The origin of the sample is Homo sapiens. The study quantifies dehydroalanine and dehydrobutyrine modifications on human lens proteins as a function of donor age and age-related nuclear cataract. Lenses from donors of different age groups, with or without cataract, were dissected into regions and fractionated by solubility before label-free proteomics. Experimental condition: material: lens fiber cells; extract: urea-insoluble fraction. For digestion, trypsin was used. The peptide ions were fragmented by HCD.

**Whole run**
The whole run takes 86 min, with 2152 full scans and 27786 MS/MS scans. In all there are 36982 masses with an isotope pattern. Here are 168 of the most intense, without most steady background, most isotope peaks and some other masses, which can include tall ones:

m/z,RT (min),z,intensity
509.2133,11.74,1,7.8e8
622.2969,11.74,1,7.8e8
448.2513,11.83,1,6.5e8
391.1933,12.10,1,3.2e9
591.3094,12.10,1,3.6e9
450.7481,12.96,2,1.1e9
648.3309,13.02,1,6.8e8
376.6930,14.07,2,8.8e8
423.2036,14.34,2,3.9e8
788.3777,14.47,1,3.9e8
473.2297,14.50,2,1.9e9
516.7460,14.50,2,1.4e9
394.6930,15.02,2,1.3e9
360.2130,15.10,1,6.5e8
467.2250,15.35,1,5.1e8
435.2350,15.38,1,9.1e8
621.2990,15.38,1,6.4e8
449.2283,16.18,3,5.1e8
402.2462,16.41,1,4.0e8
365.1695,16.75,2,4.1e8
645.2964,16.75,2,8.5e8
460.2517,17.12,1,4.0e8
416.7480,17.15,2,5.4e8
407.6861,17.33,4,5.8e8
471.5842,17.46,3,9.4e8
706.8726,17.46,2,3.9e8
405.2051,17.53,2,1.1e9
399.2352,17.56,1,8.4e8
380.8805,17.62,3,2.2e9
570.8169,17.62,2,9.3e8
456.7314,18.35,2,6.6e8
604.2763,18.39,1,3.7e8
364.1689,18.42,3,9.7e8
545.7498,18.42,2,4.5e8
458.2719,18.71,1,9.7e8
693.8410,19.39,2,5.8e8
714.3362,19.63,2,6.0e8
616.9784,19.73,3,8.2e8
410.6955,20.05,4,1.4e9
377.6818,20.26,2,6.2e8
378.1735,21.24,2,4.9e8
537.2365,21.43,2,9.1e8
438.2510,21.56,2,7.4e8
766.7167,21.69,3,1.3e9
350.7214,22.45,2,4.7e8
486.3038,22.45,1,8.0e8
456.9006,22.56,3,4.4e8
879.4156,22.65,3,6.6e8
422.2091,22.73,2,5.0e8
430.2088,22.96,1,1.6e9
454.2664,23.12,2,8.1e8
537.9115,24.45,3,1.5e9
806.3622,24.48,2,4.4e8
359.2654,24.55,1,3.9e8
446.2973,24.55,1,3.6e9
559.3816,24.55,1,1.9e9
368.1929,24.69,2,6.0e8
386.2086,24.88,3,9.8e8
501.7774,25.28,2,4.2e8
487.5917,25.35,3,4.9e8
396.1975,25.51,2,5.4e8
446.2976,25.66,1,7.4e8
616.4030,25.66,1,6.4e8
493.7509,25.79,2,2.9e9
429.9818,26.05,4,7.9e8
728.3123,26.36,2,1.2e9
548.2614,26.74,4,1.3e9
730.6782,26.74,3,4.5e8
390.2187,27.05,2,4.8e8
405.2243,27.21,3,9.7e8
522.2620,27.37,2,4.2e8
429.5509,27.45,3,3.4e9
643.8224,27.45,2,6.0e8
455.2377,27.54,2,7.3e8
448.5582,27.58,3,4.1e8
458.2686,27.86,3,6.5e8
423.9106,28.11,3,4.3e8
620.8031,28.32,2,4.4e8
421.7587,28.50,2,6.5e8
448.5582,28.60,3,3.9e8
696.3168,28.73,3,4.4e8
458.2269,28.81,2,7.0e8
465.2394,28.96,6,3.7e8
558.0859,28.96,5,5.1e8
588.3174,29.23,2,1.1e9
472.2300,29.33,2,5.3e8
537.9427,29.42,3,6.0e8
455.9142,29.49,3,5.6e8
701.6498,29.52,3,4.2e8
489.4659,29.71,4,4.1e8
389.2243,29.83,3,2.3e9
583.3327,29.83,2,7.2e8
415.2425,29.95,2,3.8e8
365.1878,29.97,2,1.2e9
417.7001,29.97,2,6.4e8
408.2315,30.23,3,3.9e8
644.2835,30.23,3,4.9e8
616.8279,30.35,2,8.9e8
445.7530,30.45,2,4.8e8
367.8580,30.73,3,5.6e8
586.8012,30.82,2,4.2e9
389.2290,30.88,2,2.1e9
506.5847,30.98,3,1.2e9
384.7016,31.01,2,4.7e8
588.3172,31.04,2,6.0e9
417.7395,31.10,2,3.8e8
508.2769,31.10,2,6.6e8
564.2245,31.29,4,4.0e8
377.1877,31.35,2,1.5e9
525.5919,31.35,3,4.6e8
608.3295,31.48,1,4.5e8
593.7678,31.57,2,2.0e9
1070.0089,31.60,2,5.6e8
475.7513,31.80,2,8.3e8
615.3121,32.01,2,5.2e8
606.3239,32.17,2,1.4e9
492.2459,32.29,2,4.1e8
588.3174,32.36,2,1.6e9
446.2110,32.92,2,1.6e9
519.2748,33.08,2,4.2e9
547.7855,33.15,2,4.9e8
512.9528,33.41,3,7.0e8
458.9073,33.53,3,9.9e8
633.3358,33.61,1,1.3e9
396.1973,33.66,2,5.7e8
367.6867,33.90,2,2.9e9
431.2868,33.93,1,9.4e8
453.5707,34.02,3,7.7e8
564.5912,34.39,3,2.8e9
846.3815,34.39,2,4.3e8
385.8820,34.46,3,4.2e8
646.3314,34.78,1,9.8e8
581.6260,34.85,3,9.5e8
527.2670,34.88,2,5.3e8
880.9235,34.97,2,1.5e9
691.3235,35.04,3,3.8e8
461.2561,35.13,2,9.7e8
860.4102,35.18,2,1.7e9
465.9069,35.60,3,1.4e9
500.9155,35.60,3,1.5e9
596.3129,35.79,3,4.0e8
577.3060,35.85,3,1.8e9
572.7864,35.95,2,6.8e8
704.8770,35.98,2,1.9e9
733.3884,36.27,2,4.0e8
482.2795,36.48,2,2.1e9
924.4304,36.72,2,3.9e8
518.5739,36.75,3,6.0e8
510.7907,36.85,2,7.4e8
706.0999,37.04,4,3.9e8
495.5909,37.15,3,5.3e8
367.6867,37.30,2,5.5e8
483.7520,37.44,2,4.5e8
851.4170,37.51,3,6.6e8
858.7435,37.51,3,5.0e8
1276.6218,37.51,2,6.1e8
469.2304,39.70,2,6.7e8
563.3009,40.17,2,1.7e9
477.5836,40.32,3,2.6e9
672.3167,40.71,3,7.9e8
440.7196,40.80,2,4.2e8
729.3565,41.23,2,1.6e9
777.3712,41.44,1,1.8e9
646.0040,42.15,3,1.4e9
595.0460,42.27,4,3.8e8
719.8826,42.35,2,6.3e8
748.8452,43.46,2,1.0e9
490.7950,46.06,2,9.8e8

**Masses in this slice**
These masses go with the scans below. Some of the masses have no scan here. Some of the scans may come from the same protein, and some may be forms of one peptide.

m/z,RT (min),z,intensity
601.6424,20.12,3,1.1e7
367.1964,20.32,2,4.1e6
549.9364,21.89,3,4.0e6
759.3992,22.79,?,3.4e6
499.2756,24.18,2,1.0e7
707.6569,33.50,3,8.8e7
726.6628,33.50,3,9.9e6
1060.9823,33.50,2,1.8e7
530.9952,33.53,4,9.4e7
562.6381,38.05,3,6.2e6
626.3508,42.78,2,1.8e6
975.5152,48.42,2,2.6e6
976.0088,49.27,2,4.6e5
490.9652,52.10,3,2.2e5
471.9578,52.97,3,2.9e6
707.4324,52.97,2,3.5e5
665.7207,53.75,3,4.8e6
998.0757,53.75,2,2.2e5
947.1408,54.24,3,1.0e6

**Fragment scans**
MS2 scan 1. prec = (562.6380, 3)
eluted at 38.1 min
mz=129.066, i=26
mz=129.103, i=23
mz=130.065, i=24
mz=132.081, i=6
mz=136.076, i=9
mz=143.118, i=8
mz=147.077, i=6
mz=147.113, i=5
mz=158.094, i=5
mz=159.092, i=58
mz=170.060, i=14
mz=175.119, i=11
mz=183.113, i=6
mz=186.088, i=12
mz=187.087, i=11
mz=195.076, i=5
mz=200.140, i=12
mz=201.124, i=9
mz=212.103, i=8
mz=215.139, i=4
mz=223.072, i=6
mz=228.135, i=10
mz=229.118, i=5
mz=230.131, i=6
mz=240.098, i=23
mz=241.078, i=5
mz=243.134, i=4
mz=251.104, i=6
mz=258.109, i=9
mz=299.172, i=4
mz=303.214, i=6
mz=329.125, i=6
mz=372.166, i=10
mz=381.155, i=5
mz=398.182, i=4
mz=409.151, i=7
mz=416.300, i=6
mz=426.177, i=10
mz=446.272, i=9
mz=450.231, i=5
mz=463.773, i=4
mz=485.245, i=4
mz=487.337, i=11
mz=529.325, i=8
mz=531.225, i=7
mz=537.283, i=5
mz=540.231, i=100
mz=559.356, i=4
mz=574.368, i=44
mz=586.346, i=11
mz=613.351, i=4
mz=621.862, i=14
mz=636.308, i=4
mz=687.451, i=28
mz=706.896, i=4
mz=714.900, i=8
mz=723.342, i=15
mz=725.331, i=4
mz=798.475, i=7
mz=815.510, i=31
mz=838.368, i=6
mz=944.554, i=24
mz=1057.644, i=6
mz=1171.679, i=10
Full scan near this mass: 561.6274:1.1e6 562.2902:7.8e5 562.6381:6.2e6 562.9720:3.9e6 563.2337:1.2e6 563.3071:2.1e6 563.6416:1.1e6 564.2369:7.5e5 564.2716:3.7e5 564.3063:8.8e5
Interpretation: EQWANLEQLSAIRK 0.99
Source protein: Spectrin beta chain, non-erythrocytic 1 (SPTBN1, Q01082)
Peak labels: 159.092: imm W | 574.368: y5 | 815.510: y7 | 687.451: y6 | 944.554: y8 | 240.098: b2-H2O | 129.103: y1-H2O | 621.862: y11^2 | 200.140: y3-NH3^2 | 186.088: int. AN | 586.346: y10^2 | 487.337: y4 | 228.135: int. NL | 426.177: b3-H2O | 1171.679: y10 | 372.166: int. WAN | 258.109: b2 | 201.124: int. LS | 714.900: y12^2 | 529.325: y9^2 | 416.300: y3 | 1057.644: y9 | 303.214: y2 | 183.113: int. LS-H2O | 147.113: y1 | 158.094: int. AN-CO | 299.172: int. ANL | 215.139: int. LE-CO | 243.134: int. LE | 725.331: b6-NH3 | 463.773: y8-H2O^2 | 613.351: y11-NH3^2

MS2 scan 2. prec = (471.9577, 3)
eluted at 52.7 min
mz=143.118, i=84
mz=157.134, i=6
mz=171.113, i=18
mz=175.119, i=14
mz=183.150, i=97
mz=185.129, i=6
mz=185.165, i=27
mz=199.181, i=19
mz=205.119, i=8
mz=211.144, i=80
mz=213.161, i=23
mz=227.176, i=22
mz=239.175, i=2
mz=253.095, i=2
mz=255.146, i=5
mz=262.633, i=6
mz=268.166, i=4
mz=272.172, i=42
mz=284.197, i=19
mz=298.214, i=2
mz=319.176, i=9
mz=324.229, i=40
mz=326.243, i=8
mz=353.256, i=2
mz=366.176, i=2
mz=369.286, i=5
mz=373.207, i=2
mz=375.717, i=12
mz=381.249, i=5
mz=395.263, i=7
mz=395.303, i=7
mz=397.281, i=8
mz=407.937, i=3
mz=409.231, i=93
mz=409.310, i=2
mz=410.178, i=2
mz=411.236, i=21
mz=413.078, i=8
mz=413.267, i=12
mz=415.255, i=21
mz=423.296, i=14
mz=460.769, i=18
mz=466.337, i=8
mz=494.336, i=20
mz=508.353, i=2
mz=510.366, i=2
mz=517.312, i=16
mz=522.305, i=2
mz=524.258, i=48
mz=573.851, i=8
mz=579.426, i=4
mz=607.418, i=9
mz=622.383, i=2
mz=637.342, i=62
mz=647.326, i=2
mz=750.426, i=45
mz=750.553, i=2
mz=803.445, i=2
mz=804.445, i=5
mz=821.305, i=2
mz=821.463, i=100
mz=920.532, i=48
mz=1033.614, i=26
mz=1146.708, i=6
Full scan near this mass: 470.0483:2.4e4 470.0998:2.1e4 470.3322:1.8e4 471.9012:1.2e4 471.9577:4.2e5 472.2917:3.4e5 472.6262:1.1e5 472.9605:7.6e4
Interpretation: GLPLLVALLDHPR 0.99
Source protein: Splicing regulator ARVCF (ARVCF, O00192)
Peak labels: 821.463: y7 | 183.150: int. LP-CO | 409.231: y3 | 143.118: a2 | 211.144: int. LP | 637.342: y5 | 920.532: y8 | 524.258: y4 | 750.426: y6 | 272.172: y2 | 324.229: int. LPL | 185.165: int. LV-CO | 1033.614: y9 | 213.161: int. LV | 227.176: int. LL | 411.236: y7^2 | 415.255: y11^3 | 494.336: b5 | 199.181: int. LL-CO | 284.197: int. LVA | 171.113: b2 | 460.769: y8^2 | 517.312: y9^2 | 175.119: y1 | 423.296: int. PLLV | 375.717: y6^2 | 607.418: int. PLLVAL | 319.176: y5^2 | 466.337: a5 | 573.851: y10^2 | 397.281: int. LLVA | 205.119: y3^2 | 326.243: int. LLV | 157.134: int. AL-CO | 185.129: int. AL | 262.633: y4^2 | 1146.708: y10 | 381.249: b4 | 804.445: y7-NH3 | 255.146: y2-NH3 | 268.166: b3 | 622.383: y11^2 | 366.176: int. LDH | 298.214: int. ALL | 353.256: a4 | 253.095: int. DH

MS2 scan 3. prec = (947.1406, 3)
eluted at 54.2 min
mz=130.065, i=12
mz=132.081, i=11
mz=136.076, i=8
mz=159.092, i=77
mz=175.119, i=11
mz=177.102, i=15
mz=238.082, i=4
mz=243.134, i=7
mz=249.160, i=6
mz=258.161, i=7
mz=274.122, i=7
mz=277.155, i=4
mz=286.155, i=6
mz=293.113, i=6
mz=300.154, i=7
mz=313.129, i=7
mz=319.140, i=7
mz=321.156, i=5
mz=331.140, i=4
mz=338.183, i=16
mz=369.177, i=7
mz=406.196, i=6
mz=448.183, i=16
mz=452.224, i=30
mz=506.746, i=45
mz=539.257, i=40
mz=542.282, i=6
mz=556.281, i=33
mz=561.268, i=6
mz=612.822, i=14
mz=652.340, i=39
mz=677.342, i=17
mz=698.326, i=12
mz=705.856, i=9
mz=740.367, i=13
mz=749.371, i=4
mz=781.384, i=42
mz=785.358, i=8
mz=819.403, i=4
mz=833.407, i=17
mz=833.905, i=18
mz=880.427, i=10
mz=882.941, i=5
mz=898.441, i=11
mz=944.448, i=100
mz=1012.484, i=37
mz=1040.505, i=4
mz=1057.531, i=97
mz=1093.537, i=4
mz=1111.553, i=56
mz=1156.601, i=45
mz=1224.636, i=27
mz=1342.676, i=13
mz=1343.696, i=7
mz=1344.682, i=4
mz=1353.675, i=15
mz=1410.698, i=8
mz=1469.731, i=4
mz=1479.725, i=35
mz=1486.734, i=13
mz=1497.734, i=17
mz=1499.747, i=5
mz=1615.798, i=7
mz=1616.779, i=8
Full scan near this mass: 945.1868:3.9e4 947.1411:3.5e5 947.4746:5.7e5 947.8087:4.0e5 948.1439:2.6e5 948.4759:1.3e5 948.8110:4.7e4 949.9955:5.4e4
Interpretation: [+57.0215]-FNEIHSLNVLEGSWVLYELSNYR 0.35; alternatively something else 0.65
Source protein: Gamma-crystallin D (CRYGD, P07320), if the peptide is right
Peak labels: 944.448: y7 | 1057.531: y8 | 159.092: imm W | 1111.553: b9 | 1156.601: y9 | 506.746: b8^2 | 781.384: y6 | 539.257: y4 | 652.340: y5 | 1012.484: b8 | 1479.725: b13-H2O | 556.281: b9^2 | 452.224: y3 | 1224.636: b10 | 833.905: b14-H2O^2 isotope | 1497.734: b13 | 677.342: b11^2 | 833.407: b14-H2O^2 | 448.183: b3 | 338.183: y2 | 1353.675: b11 | 177.102: a1 | 612.822: b10^2 | 1342.676: y10 | 1486.734: y12 | 740.367: b13-H2O^2 | 698.326: b5 | 175.119: y1 | 898.441: b7 | 880.427: b7-H2O | 705.856: b12^2 | 136.076: imm Y | 1410.698: b12 | 785.358: b6 | 300.154: int. LEG | 243.134: int. EI | 319.140: b2 | 258.161: int. WV-CO | 313.129: int. GSW-H2O | 293.113: int. YE | 286.155: int. WV | 561.268: b4 | 249.160: int. LY-CO | 406.196: int. LYE | 882.941: b15-H2O^2 | 321.156: y2-NH3 | 749.371: b13^2 | 1469.731: a13 | 1040.505: y8-NH3 | 1093.537: b9-H2O | 331.140: int. GSW | 277.155: int. LY

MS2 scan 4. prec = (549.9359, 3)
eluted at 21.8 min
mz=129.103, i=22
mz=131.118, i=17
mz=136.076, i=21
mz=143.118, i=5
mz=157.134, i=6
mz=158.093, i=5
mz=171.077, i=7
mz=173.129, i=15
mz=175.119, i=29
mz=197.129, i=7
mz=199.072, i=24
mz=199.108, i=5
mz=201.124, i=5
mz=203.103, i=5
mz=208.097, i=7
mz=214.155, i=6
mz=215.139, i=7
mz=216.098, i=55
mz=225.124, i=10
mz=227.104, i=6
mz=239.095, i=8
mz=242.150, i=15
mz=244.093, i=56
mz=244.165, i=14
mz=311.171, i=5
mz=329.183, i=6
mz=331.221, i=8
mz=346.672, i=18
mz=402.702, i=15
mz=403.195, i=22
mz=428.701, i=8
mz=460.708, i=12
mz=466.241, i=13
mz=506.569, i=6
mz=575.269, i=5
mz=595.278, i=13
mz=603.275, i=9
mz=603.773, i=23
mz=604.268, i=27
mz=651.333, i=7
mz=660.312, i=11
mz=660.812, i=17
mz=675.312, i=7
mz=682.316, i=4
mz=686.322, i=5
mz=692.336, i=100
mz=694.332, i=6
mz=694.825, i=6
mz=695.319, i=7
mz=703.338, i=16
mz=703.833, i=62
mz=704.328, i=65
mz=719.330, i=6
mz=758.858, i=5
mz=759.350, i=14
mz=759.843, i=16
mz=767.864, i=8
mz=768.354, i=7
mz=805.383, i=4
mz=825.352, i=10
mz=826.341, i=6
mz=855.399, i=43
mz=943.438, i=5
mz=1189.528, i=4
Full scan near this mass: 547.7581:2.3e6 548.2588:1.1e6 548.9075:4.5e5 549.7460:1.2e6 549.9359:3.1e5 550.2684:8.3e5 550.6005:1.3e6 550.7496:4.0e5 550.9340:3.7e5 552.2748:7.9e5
Interpretation: LQSIGTENTEEN[+0.9840]RR 0.70; alternatively LQSIGTEN[+0.9840]TEENRR 0.25
The doubt is over which residue is modified.
Source protein: Fructose-bisphosphate aldolase A (ALDOA, P04075)
Peak labels for the leading candidate: 704.328: y5 | 703.833: y12^2 | 175.119: y1 | 603.773: y10^2 | 403.195: y6^2 | 660.812: y11^2 isotope | 242.150: b2 | 759.350: y13-NH3^2 | 660.312: y11^2 | 225.124: b2-NH3 | 331.221: y2 | 767.864: y13^2 | 695.319: y12-NH3^2 | 214.155: a2 | 694.825: y12-H2O^2 | 329.183: b3 | 158.093: y1-NH3 | 311.171: b3-H2O | 758.858: y13-H2O^2 | 686.322: y5-H2O | 575.269: y9^2 | 805.383: y6

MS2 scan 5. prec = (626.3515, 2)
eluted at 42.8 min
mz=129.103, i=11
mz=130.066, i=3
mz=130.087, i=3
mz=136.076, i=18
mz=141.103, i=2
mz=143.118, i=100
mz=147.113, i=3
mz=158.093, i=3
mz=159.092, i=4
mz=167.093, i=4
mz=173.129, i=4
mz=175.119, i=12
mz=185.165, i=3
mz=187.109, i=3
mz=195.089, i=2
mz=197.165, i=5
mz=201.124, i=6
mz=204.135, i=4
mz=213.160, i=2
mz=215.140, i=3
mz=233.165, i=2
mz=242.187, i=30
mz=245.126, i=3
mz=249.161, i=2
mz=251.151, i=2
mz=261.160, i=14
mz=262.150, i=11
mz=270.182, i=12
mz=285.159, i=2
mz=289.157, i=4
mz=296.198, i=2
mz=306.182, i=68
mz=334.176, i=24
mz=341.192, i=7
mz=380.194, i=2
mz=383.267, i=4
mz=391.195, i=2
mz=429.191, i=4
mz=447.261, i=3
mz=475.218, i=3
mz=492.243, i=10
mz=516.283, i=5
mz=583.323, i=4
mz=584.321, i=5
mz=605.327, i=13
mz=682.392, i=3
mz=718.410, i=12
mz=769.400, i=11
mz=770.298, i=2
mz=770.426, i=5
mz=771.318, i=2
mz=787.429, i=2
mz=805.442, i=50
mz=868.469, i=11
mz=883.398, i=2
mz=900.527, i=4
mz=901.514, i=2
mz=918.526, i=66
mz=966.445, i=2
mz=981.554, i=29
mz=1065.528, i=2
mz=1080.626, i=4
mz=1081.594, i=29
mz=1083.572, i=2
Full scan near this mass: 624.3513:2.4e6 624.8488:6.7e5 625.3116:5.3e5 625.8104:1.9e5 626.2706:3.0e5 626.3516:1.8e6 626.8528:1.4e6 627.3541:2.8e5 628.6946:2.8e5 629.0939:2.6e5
Interpretation: [+57.0215]-LYLSLLTESR 0.80; alternatively something else 0.20
Source protein: Splicing regulator ARVCF (ARVCF, O00192), if the peptide is right
Peak labels: 143.118: a1 | 306.182: a2 | 918.526: y8 | 805.442: y7 | 1081.594: y9 | 334.176: b2 | 136.076: imm Y | 605.327: y5 | 175.119: y1 | 718.410: y6 | 262.150: y2 | 492.243: y4 | 201.124: int. LS | 516.283: b4-H2O | 173.129: int. LS-CO | 447.261: b3 | 158.093: y1-NH3 | 245.126: y2-NH3 | 215.140: int. LT | 475.218: y4-NH3 | 787.429: y7-H2O | 391.195: y3

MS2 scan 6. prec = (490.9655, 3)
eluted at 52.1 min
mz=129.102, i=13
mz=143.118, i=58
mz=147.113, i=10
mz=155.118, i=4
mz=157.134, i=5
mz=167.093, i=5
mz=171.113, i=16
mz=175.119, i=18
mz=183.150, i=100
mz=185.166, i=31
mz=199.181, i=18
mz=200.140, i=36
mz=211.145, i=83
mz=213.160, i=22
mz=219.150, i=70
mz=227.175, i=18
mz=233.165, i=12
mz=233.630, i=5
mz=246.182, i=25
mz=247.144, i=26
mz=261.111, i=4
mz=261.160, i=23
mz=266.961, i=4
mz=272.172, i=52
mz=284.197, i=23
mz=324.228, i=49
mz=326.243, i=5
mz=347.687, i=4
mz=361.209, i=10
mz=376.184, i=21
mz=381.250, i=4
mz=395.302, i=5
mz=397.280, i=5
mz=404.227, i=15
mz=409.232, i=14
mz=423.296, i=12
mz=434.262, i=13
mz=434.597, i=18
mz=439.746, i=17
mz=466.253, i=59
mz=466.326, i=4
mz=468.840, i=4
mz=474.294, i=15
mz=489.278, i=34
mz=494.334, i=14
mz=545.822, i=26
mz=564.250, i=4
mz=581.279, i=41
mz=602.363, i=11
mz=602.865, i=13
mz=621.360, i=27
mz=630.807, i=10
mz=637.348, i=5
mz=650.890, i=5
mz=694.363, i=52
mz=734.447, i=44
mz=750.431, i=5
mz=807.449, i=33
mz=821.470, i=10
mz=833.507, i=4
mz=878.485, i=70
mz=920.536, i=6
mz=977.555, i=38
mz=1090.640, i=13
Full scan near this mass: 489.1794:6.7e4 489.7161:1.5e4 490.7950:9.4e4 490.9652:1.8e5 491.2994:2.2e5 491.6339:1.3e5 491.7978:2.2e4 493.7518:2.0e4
Compared with scan 2, the neutral mass is about 57.02 Da heavier. The peaks in common include that scan's b2, b4, b5, y1 and y2. Shifted by that mass, divided by the ion's charge: scan 2's y3 to 466.253, y3^2 to 233.630, y4 to 581.279, y5 to 694.363, y5^2 to 347.687.
Interpretation: GLPLLVALLDH[+57.0215]PR 0.90
Source protein: Splicing regulator ARVCF (ARVCF, O00192)
Peak labels: 183.150: int. LP-CO | 211.145: int. LP | 878.485: y7 | 466.253: y3 | 143.118: a2 | 272.172: y2 | 694.363: y5 | 324.228: int. LPL | 581.279: y4 | 977.555: y8 | 489.278: y8^2 | 807.449: y6 | 185.166: int. LV-CO | 545.822: y9^2 | 284.197: int. LVA | 213.160: int. LV | 434.597: y11^3 isotope | 199.181: int. LL-CO | 175.119: y1 | 227.175: int. LL | 439.746: y7^2 | 171.113: b2 | 404.227: y6^2 | 494.334: b5 | 434.262: y11^3 | 602.865: y10^2 isotope | 1090.640: y9 | 423.296: int. PLLV | 602.363: y10^2 | 650.890: y11^2 | 326.243: int. LLV | 233.630: y3^2 | 397.280: int. LLVA | 347.687: y5^2 | 381.250: b4 | 564.250: y4-NH3

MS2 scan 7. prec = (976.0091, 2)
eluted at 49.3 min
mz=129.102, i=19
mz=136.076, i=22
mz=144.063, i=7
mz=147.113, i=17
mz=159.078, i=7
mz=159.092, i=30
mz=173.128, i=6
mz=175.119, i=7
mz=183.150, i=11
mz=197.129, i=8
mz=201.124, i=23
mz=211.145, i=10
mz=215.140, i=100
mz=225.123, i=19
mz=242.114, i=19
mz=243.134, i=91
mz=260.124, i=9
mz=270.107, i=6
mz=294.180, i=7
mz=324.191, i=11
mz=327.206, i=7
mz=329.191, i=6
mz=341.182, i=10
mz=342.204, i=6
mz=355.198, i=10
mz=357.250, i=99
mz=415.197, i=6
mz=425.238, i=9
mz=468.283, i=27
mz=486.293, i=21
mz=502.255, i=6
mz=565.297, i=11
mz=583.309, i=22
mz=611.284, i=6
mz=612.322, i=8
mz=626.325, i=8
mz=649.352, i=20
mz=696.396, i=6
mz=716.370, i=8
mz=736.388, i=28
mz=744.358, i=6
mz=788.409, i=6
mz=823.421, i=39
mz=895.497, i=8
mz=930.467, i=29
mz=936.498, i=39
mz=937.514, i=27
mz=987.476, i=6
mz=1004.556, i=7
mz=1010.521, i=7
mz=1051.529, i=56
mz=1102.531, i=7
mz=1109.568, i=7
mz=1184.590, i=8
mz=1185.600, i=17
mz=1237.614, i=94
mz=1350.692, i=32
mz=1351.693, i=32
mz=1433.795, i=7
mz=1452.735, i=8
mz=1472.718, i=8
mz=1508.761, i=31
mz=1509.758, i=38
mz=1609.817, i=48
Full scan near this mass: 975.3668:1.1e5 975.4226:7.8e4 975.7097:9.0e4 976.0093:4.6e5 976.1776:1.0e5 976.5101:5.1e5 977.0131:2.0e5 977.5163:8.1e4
Interpretation: ELVTGTLWN[+0.9840]LSSYEPLK 0.99
Source protein: Splicing regulator ARVCF (ARVCF, O00192)
Peak labels: 215.140: a2 | 357.250: y3 | 1237.614: y10 | 243.134: b2 | 1051.529: y9 | 1609.817: y14 | 936.498: y8 | 823.421: y7 | 1509.758: y13 isotope | 1351.693: y11 isotope | 1350.692: y11 | 1508.761: y13 | 159.092: imm W | 736.388: y6 | 468.283: y4-H2O | 201.124: int. VT | 136.076: imm Y | 583.309: b6-H2O | 486.293: y4 | 649.352: y5 | 129.102: y1-H2O | 225.123: b2-H2O | 242.114: int. TGT-H2O | 147.113: y1 | 183.150: int. PL-CO | 324.191: b3-H2O | 211.145: int. PL | 425.238: b4-H2O | 260.124: int. TGT | 159.078: int. TG | 415.197: int. LWN[+0.9840] | 696.396: b7-H2O | 342.204: b3 | 173.128: int. VT-CO

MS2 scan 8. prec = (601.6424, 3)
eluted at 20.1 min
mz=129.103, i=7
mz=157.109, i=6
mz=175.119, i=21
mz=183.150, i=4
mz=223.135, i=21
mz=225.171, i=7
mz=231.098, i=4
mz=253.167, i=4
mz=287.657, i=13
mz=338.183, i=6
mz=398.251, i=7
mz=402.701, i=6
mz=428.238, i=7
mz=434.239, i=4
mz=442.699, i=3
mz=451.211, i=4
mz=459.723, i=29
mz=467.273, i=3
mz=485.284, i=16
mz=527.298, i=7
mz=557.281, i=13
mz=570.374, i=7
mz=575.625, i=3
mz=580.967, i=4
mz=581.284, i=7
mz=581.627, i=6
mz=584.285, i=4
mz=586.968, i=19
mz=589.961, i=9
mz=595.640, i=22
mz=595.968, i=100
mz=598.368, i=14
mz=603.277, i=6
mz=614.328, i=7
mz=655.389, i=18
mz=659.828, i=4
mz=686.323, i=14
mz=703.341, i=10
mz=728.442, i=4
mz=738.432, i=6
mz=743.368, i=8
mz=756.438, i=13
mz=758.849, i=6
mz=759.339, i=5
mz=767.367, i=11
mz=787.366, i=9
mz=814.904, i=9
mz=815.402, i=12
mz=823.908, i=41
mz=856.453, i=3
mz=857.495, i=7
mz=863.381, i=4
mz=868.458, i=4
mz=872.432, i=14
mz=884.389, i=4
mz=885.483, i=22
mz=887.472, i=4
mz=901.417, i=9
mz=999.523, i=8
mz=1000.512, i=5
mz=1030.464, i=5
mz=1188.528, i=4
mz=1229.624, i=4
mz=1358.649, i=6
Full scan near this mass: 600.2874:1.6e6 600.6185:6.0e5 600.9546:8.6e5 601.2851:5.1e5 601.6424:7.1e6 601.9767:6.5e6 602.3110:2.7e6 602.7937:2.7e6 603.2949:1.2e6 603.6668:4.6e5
Interpretation: RLQSIGTENTEENRR 0.99
Source protein: Fructose-bisphosphate aldolase A (ALDOA, P04075)
Peak labels: 595.968: prec-NH3^3 | 823.908: y14^2 | 459.723: y7^2 | 885.483: b8 | 595.640: prec-H2O^3 | 175.119: y1 | 223.135: y3^2 | 655.389: b6 | 485.284: b4 | 686.323: y5-NH3 | 598.368: b5 | 557.281: y4-NH3 | 287.657: y4^2 | 756.438: b7 | 815.402: y14-NH3^2 | 767.367: y13^2 | 814.904: b14^2 | 787.366: y6-NH3 | 901.417: y7-NH3 | 999.523: b9 | 398.251: b3 | 428.238: y3-NH3 | 570.374: a5 | 758.849: y13-NH3^2 | 603.277: y10^2 | 157.109: y1-H2O | 402.701: y6^2 | 738.432: b7-H2O | 1358.649: b12 | 1030.464: y8-NH3 | 451.211: y7-NH3^2 | 1229.624: b11 | 434.239: b8-H2O^2 | 231.098: int. TE | 1188.528: y10-NH3 | 659.828: y11^2 | 868.458: b8-NH3 | 253.167: b2-NH3 | 728.442: a7 | 467.273: b4-H2O

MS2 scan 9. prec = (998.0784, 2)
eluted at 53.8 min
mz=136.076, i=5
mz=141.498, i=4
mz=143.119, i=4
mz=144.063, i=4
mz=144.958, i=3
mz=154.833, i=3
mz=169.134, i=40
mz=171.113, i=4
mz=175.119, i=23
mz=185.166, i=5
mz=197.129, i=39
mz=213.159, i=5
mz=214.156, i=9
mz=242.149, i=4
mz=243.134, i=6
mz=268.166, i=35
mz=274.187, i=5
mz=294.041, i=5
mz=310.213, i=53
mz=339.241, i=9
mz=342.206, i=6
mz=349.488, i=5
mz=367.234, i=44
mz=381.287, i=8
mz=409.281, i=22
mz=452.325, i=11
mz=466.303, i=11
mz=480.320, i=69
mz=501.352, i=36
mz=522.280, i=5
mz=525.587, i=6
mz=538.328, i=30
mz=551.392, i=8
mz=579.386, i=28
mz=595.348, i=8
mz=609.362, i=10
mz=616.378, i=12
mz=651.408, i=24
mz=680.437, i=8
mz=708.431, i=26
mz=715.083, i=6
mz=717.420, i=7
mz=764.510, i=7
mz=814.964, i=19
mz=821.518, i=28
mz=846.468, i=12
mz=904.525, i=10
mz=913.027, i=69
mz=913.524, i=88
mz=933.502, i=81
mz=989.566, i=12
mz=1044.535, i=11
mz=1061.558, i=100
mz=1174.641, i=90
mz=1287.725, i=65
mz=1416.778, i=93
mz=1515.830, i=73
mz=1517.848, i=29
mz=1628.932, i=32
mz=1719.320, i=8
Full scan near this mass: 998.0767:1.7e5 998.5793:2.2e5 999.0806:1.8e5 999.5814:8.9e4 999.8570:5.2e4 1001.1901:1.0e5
Interpretation: GLPVLVELLQSETDKVVR 0.99
Source protein: Splicing regulator ARVCF (ARVCF, O00192)
Peak labels: 1061.558: y9 | 1416.778: y12 | 1174.641: y10 | 913.524: y16^2 isotope | 933.502: y8 | 1515.830: y13 | 913.027: y16^2 | 480.320: b5 | 1287.725: y11 | 310.213: int. LPV | 367.234: b4 | 169.134: int. PV-CO | 197.129: int. PV | 501.352: y4 | 268.166: b3 | 1628.932: y14 | 538.328: int. PVLVE | 579.386: b6 | 821.518: b8 | 708.431: b7 | 651.408: int. PVLVEL | 175.119: y1 | 409.281: int. PVLV | 814.964: y14^2 | 846.468: y7 | 989.566: prec-NH3^2 | 616.378: y5 | 452.325: a5 | 1044.535: y9-NH3 | 339.241: a4 | 214.156: int. LQ-CO | 551.392: a6 | 680.437: a7 | 717.420: y6 | 243.134: int. EL | 522.280: y9-H2O^2 | 213.159: int. VL | 185.166: int. VL-CO | 274.187: y2 | 143.119: a2 | 242.149: int. LQ | 171.113: b2

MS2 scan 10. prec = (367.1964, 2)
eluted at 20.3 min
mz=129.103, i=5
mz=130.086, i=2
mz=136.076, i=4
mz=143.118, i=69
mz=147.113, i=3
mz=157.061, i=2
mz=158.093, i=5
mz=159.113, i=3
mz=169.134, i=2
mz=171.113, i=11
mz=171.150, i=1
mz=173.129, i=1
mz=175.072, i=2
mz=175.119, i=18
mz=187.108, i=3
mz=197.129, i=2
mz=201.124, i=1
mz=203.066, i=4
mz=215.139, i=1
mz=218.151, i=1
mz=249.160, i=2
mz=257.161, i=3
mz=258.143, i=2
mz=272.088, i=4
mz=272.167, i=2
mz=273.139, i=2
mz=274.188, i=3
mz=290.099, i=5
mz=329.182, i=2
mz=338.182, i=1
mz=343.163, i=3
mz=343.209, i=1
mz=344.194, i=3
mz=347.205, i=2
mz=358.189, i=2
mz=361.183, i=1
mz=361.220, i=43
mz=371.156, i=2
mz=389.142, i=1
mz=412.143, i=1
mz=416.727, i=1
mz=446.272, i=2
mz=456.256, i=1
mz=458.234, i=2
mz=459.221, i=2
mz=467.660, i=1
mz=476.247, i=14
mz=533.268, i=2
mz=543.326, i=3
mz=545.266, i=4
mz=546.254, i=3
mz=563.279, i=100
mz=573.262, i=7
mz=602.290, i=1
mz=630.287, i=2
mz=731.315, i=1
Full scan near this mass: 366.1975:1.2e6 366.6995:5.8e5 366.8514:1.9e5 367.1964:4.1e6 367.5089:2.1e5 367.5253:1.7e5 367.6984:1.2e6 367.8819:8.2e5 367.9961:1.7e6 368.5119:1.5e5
Interpretation: GLSDSVR 0.99
Source protein: Gamma-crystallin D (CRYGD, P07320)
Peak labels: 563.279: y5 | 143.118: a2 | 361.220: y3 | 175.119: y1 | 476.247: y4 | 171.113: b2 | 158.093: y1-NH3 | 290.099: int. SDS | 545.266: y5-H2O | 272.088: int. SDS-H2O | 203.066: int. SD | 159.113: int. SV-CO | 546.254: y5-NH3 | 274.188: y2 | 344.194: y3-NH3 | 257.161: y2-NH3 | 187.108: int. SV | 458.234: y4-H2O | 358.189: prec-H2O^2 | 175.072: int. SD-CO | 273.139: y5-H2O^2 | 459.221: y4-NH3 | 258.143: b3 | 201.124: int. LS | 173.129: int. LS-CO | 343.209: y3-H2O

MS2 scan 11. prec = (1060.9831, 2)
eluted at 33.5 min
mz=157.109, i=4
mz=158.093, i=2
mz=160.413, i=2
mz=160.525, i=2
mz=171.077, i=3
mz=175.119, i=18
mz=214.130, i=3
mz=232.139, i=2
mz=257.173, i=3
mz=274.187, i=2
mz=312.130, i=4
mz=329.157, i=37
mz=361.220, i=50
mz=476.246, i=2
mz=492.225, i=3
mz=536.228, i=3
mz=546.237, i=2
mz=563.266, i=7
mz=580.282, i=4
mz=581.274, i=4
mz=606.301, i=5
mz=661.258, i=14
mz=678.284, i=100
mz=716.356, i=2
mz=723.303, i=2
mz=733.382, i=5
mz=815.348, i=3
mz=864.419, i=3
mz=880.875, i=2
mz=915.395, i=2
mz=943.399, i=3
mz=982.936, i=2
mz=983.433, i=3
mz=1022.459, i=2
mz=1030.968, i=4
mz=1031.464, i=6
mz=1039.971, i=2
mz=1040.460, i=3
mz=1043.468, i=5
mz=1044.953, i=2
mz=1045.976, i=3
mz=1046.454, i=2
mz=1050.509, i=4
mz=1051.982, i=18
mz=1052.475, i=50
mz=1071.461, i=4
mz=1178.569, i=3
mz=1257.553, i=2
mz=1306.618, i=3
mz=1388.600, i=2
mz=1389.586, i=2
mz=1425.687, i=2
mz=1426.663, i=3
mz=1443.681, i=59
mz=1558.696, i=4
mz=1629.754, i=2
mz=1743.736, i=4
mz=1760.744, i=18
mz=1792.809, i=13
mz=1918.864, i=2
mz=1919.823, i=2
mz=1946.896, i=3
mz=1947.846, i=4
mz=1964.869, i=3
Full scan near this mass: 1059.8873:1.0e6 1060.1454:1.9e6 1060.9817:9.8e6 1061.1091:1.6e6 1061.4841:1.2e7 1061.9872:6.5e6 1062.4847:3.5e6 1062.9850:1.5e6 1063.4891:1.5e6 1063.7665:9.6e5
Against scan 10, this peptide measures about 1387.57 Da heavier. Shared peaks include scan 10's y1, y2, y3 and y4. Moved by the same mass: scan 10's b2 to 1558.696 (b13 here).
Interpretation: RGDYADHQQWMGLSDSVR 0.99
Source protein: Gamma-crystallin D (CRYGD, P07320)
Peak labels: 678.284: b6 | 1443.681: y12 | 361.220: y3 | 1052.475: prec-NH3^2 | 329.157: b3 | 1051.982: prec-H2O^2 | 1760.744: b15 | 175.119: y1 | 661.258: b6-NH3 | 1792.809: y15 | 563.266: b5 | 733.382: y7 | 1043.468: a9 | 1050.509: y9 | 157.109: y1-H2O | 1071.461: b9 | 581.274: y10-NH3^2 | 1947.846: y17-NH3 | 312.130: b3-NH3 | 1558.696: b13 | 1743.736: b15-NH3 | 815.348: b7 | 864.419: y8 | 1426.663: y12-NH3 | 943.399: b8 | 1306.618: y11 | 536.228: b9^2 | 214.130: b2 | 1178.569: y10 | 1964.869: y17 | 983.433: y17^2 isotope | 492.225: b4 | 1388.600: b11 | 158.093: y1-NH3 | 716.356: y7-NH3 | 723.303: b12^2 | 880.875: b15^2 | 476.246: y4 | 546.237: b5-NH3 | 274.187: y2 | 915.395: b16-H2O^2 | 982.936: y17^2 | 1425.687: y12-H2O | 1257.553: b10 | 1629.754: y14

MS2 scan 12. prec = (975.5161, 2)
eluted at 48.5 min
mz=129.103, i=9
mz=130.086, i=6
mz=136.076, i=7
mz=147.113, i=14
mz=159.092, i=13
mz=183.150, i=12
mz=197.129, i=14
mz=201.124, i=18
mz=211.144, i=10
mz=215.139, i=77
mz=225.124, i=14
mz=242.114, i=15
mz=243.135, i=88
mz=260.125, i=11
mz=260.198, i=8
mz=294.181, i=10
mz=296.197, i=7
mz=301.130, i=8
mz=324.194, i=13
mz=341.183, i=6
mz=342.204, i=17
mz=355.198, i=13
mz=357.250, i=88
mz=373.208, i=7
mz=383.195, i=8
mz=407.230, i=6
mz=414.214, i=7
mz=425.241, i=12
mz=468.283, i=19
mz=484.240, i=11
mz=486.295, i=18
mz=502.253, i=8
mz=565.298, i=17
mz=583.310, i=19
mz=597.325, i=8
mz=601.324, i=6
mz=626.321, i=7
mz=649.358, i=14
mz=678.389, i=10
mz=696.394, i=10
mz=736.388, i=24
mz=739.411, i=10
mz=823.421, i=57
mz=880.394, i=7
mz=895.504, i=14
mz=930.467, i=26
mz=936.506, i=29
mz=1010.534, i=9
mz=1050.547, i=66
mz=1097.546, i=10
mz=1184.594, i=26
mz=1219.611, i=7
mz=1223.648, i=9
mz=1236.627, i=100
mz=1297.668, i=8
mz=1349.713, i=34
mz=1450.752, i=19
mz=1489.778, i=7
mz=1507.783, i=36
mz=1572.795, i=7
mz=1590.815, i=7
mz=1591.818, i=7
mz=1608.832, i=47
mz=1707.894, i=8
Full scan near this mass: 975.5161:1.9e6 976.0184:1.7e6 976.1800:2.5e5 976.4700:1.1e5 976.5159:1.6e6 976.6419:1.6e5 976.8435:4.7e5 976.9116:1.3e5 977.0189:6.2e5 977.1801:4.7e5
Against scan 7, the neutral mass is about 0.99 Da lighter. The peaks in common include scan 7's b3, y1, y3, y4, y5, y6, y7 and y8. Shifted by that mass: scan 7's y9 to 1050.547, y10 to 1236.627, y11 to 1349.713, y13 to 1507.783, y14 to 1608.832.
Interpretation: ELVTGTLWNLSSYEPLK 0.99
Source protein: Splicing regulator ARVCF (ARVCF, O00192)
Peak labels: 1236.627: y10 | 243.135: b2 | 357.250: y3 | 215.139: a2 | 1050.547: y9 | 823.421: y7 | 1608.832: y14 | 1507.783: y13 | 1349.713: y11 | 936.506: y8 | 736.388: y6 | 468.283: y4-H2O | 1450.752: y12 | 583.310: b6-H2O | 201.124: int. VT | 486.295: y4 | 342.204: b3 | 242.114: int. TGT-H2O | 225.124: b2-H2O | 649.358: y5 | 147.113: y1 | 324.194: b3-H2O | 159.092: imm W | 425.241: b4-H2O | 183.150: int. PL-CO | 260.125: int. TGT | 696.394: b7-H2O | 211.144: int. PL | 129.103: y1-H2O | 301.130: int. WN | 260.198: y2 | 1707.894: y15 | 1591.818: y14-H2O isotope | 136.076: imm Y | 1489.778: y13-H2O | 373.208: int. TGTL | 414.214: int. LWN | 1219.611: y10-NH3 | 1590.815: y14-H2O | 130.086: y1-NH3 | 601.324: b6

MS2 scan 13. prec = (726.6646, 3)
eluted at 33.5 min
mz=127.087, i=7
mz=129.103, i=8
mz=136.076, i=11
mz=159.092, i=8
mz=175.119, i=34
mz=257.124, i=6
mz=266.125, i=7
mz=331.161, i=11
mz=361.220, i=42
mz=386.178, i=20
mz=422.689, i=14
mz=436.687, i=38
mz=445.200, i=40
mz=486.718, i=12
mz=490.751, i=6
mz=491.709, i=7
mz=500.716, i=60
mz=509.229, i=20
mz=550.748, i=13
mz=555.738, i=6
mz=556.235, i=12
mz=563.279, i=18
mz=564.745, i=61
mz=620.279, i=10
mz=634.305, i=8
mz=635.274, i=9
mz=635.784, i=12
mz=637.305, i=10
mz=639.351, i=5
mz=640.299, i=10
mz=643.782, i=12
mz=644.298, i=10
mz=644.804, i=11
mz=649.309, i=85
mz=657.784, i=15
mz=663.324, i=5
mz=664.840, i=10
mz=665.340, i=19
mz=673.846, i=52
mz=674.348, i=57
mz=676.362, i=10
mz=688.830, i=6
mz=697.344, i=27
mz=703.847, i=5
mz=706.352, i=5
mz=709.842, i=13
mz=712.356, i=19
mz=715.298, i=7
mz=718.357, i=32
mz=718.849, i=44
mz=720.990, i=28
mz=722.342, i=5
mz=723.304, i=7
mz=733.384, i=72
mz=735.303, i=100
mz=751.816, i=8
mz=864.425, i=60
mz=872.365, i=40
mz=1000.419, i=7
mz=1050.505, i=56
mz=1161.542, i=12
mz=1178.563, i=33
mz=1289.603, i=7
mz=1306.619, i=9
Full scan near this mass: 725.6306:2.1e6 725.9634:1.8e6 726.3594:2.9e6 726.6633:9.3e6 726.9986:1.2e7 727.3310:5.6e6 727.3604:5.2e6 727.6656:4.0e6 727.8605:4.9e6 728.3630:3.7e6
Interpretation: [+57.0215]-RGDYADHQQWMGLSDSVR 0.50; alternatively RGD[+57.0215]YADHQQWMGLSDSVR 0.25; alternatively something else 0.25
The doubt is over which residue is modified.
Source protein: Gamma-crystallin D (CRYGD, P07320), if the peptide is right
Peak labels for the leading candidate: 735.303: b6 | 733.384: y7 | 564.745: b9^2 | 864.425: y8 | 500.716: b8^2 | 1050.505: y9 | 361.220: y3 | 872.365: b7 | 436.687: b7^2 | 175.119: y1 | 1178.563: y10 | 720.990: prec-NH3^3 | 386.178: b3 | 563.279: y5 | 657.784: b10^2 | 1161.542: y10-NH3 | 556.235: b9-NH3^2 | 644.804: y11-H2O^2 | 136.076: imm Y | 676.362: y6 | 620.279: b5 | 1306.619: y11 | 159.092: imm W | 751.816: b12^2 | 1000.419: b8 | 491.709: b8-H2O^2 | 266.125: int. HQ | 723.304: b11^2 | 1289.603: y11-NH3 | 555.738: b9-H2O^2 | 257.124: int. QQ | 722.342: y12^2

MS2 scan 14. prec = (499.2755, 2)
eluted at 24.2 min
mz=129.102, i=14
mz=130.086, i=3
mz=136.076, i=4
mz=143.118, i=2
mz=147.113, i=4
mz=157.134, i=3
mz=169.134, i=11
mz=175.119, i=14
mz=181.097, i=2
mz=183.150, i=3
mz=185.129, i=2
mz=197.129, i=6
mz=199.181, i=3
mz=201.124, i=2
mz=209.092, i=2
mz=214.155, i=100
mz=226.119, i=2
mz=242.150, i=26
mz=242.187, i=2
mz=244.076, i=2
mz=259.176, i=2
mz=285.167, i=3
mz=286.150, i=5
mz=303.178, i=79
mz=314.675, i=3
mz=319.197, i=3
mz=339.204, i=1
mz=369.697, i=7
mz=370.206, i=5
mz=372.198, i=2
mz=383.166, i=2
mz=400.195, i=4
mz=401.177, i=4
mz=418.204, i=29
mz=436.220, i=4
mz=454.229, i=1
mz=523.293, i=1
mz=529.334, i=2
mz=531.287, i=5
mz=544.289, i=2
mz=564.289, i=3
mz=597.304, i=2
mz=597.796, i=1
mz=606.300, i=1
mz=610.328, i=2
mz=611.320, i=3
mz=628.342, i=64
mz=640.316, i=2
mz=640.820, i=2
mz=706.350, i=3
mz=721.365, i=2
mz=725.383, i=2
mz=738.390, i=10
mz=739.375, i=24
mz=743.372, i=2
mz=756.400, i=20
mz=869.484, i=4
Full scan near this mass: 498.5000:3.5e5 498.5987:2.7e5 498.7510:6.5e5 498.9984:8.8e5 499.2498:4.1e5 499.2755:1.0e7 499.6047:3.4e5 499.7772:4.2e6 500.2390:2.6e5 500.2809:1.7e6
Interpretation: [+57.0215]-AIQDQLPR 0.85; alternatively something else 0.15
Source protein: Fanconi anemia group E protein (FANCE, Q9HB96)
Peak labels: 214.155: a2 | 628.342: y5 | 242.150: b2 | 739.375: y6-NH3 | 756.400: y6 | 175.119: y1 | 738.390: y6-H2O | 369.697: y6-H2O^2 | 370.206: b3 | 869.484: y7 | 314.675: y5^2 | 611.320: y5-NH3 | 610.328: y5-H2O | 454.229: int. DQLP | 339.204: int. QLP

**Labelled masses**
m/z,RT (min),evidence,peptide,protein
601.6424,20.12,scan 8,RLQSIGTENTEENRR,ALDOA
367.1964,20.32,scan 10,GLSDSVR,CRYGD
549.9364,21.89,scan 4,LQSIGTENTEEN[+0.9840]RR (site uncertain),ALDOA
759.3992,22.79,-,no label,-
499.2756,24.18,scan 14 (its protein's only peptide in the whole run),[+57.0215]-AIQDQLPR,FANCE (rests on one peptide)
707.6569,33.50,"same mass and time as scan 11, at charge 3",RGDYADHQQWMGLSDSVR,CRYGD
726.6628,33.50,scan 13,[+57.0215]-RGDYADHQQWMGLSDSVR (only a guess),"CRYGD, if the peptide is right"
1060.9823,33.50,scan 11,RGDYADHQQWMGLSDSVR,CRYGD
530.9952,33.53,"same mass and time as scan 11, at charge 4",RGDYADHQQWMGLSDSVR,CRYGD
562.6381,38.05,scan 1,EQWANLEQLSAIRK,SPTBN1
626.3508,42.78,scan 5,[+57.0215]-LYLSLLTESR (uncertain),"ARVCF, if the peptide is right"
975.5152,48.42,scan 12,ELVTGTLWNLSSYEPLK,ARVCF
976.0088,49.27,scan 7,ELVTGTLWN[+0.9840]LSSYEPLK,ARVCF
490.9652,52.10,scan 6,GLPLLVALLDH[+57.0215]PR,ARVCF
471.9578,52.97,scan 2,GLPLLVALLDHPR,ARVCF
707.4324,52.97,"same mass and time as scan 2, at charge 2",GLPLLVALLDHPR,ARVCF
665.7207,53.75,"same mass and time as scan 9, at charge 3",GLPVLVELLQSETDKVVR,ARVCF
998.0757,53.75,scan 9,GLPVLVELLQSETDKVVR,ARVCF
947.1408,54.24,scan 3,[+57.0215]-FNEIHSLNVLEGSWVLYELSNYR (only a guess),"CRYGD, if the peptide is right"

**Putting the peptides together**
- Scans 2, 6, 7, 9 and 12: 3 peptides of Splicing regulator ARVCF (ARVCF, O00192). These scans cover residues 401-413, 462-478 and 710-727 of its 962 residues. Scan 5 may belong here too.
- Scans 4 and 8: 2 peptides of Fructose-bisphosphate aldolase A (ALDOA, P04075). These scans cover residues 43-57 of its 364 residues.
- Scans 10 and 11: 2 peptides of Gamma-crystallin D (CRYGD, P07320). These scans cover residues 60-77 of its 174 residues. Scans 3 and 13 may belong here too.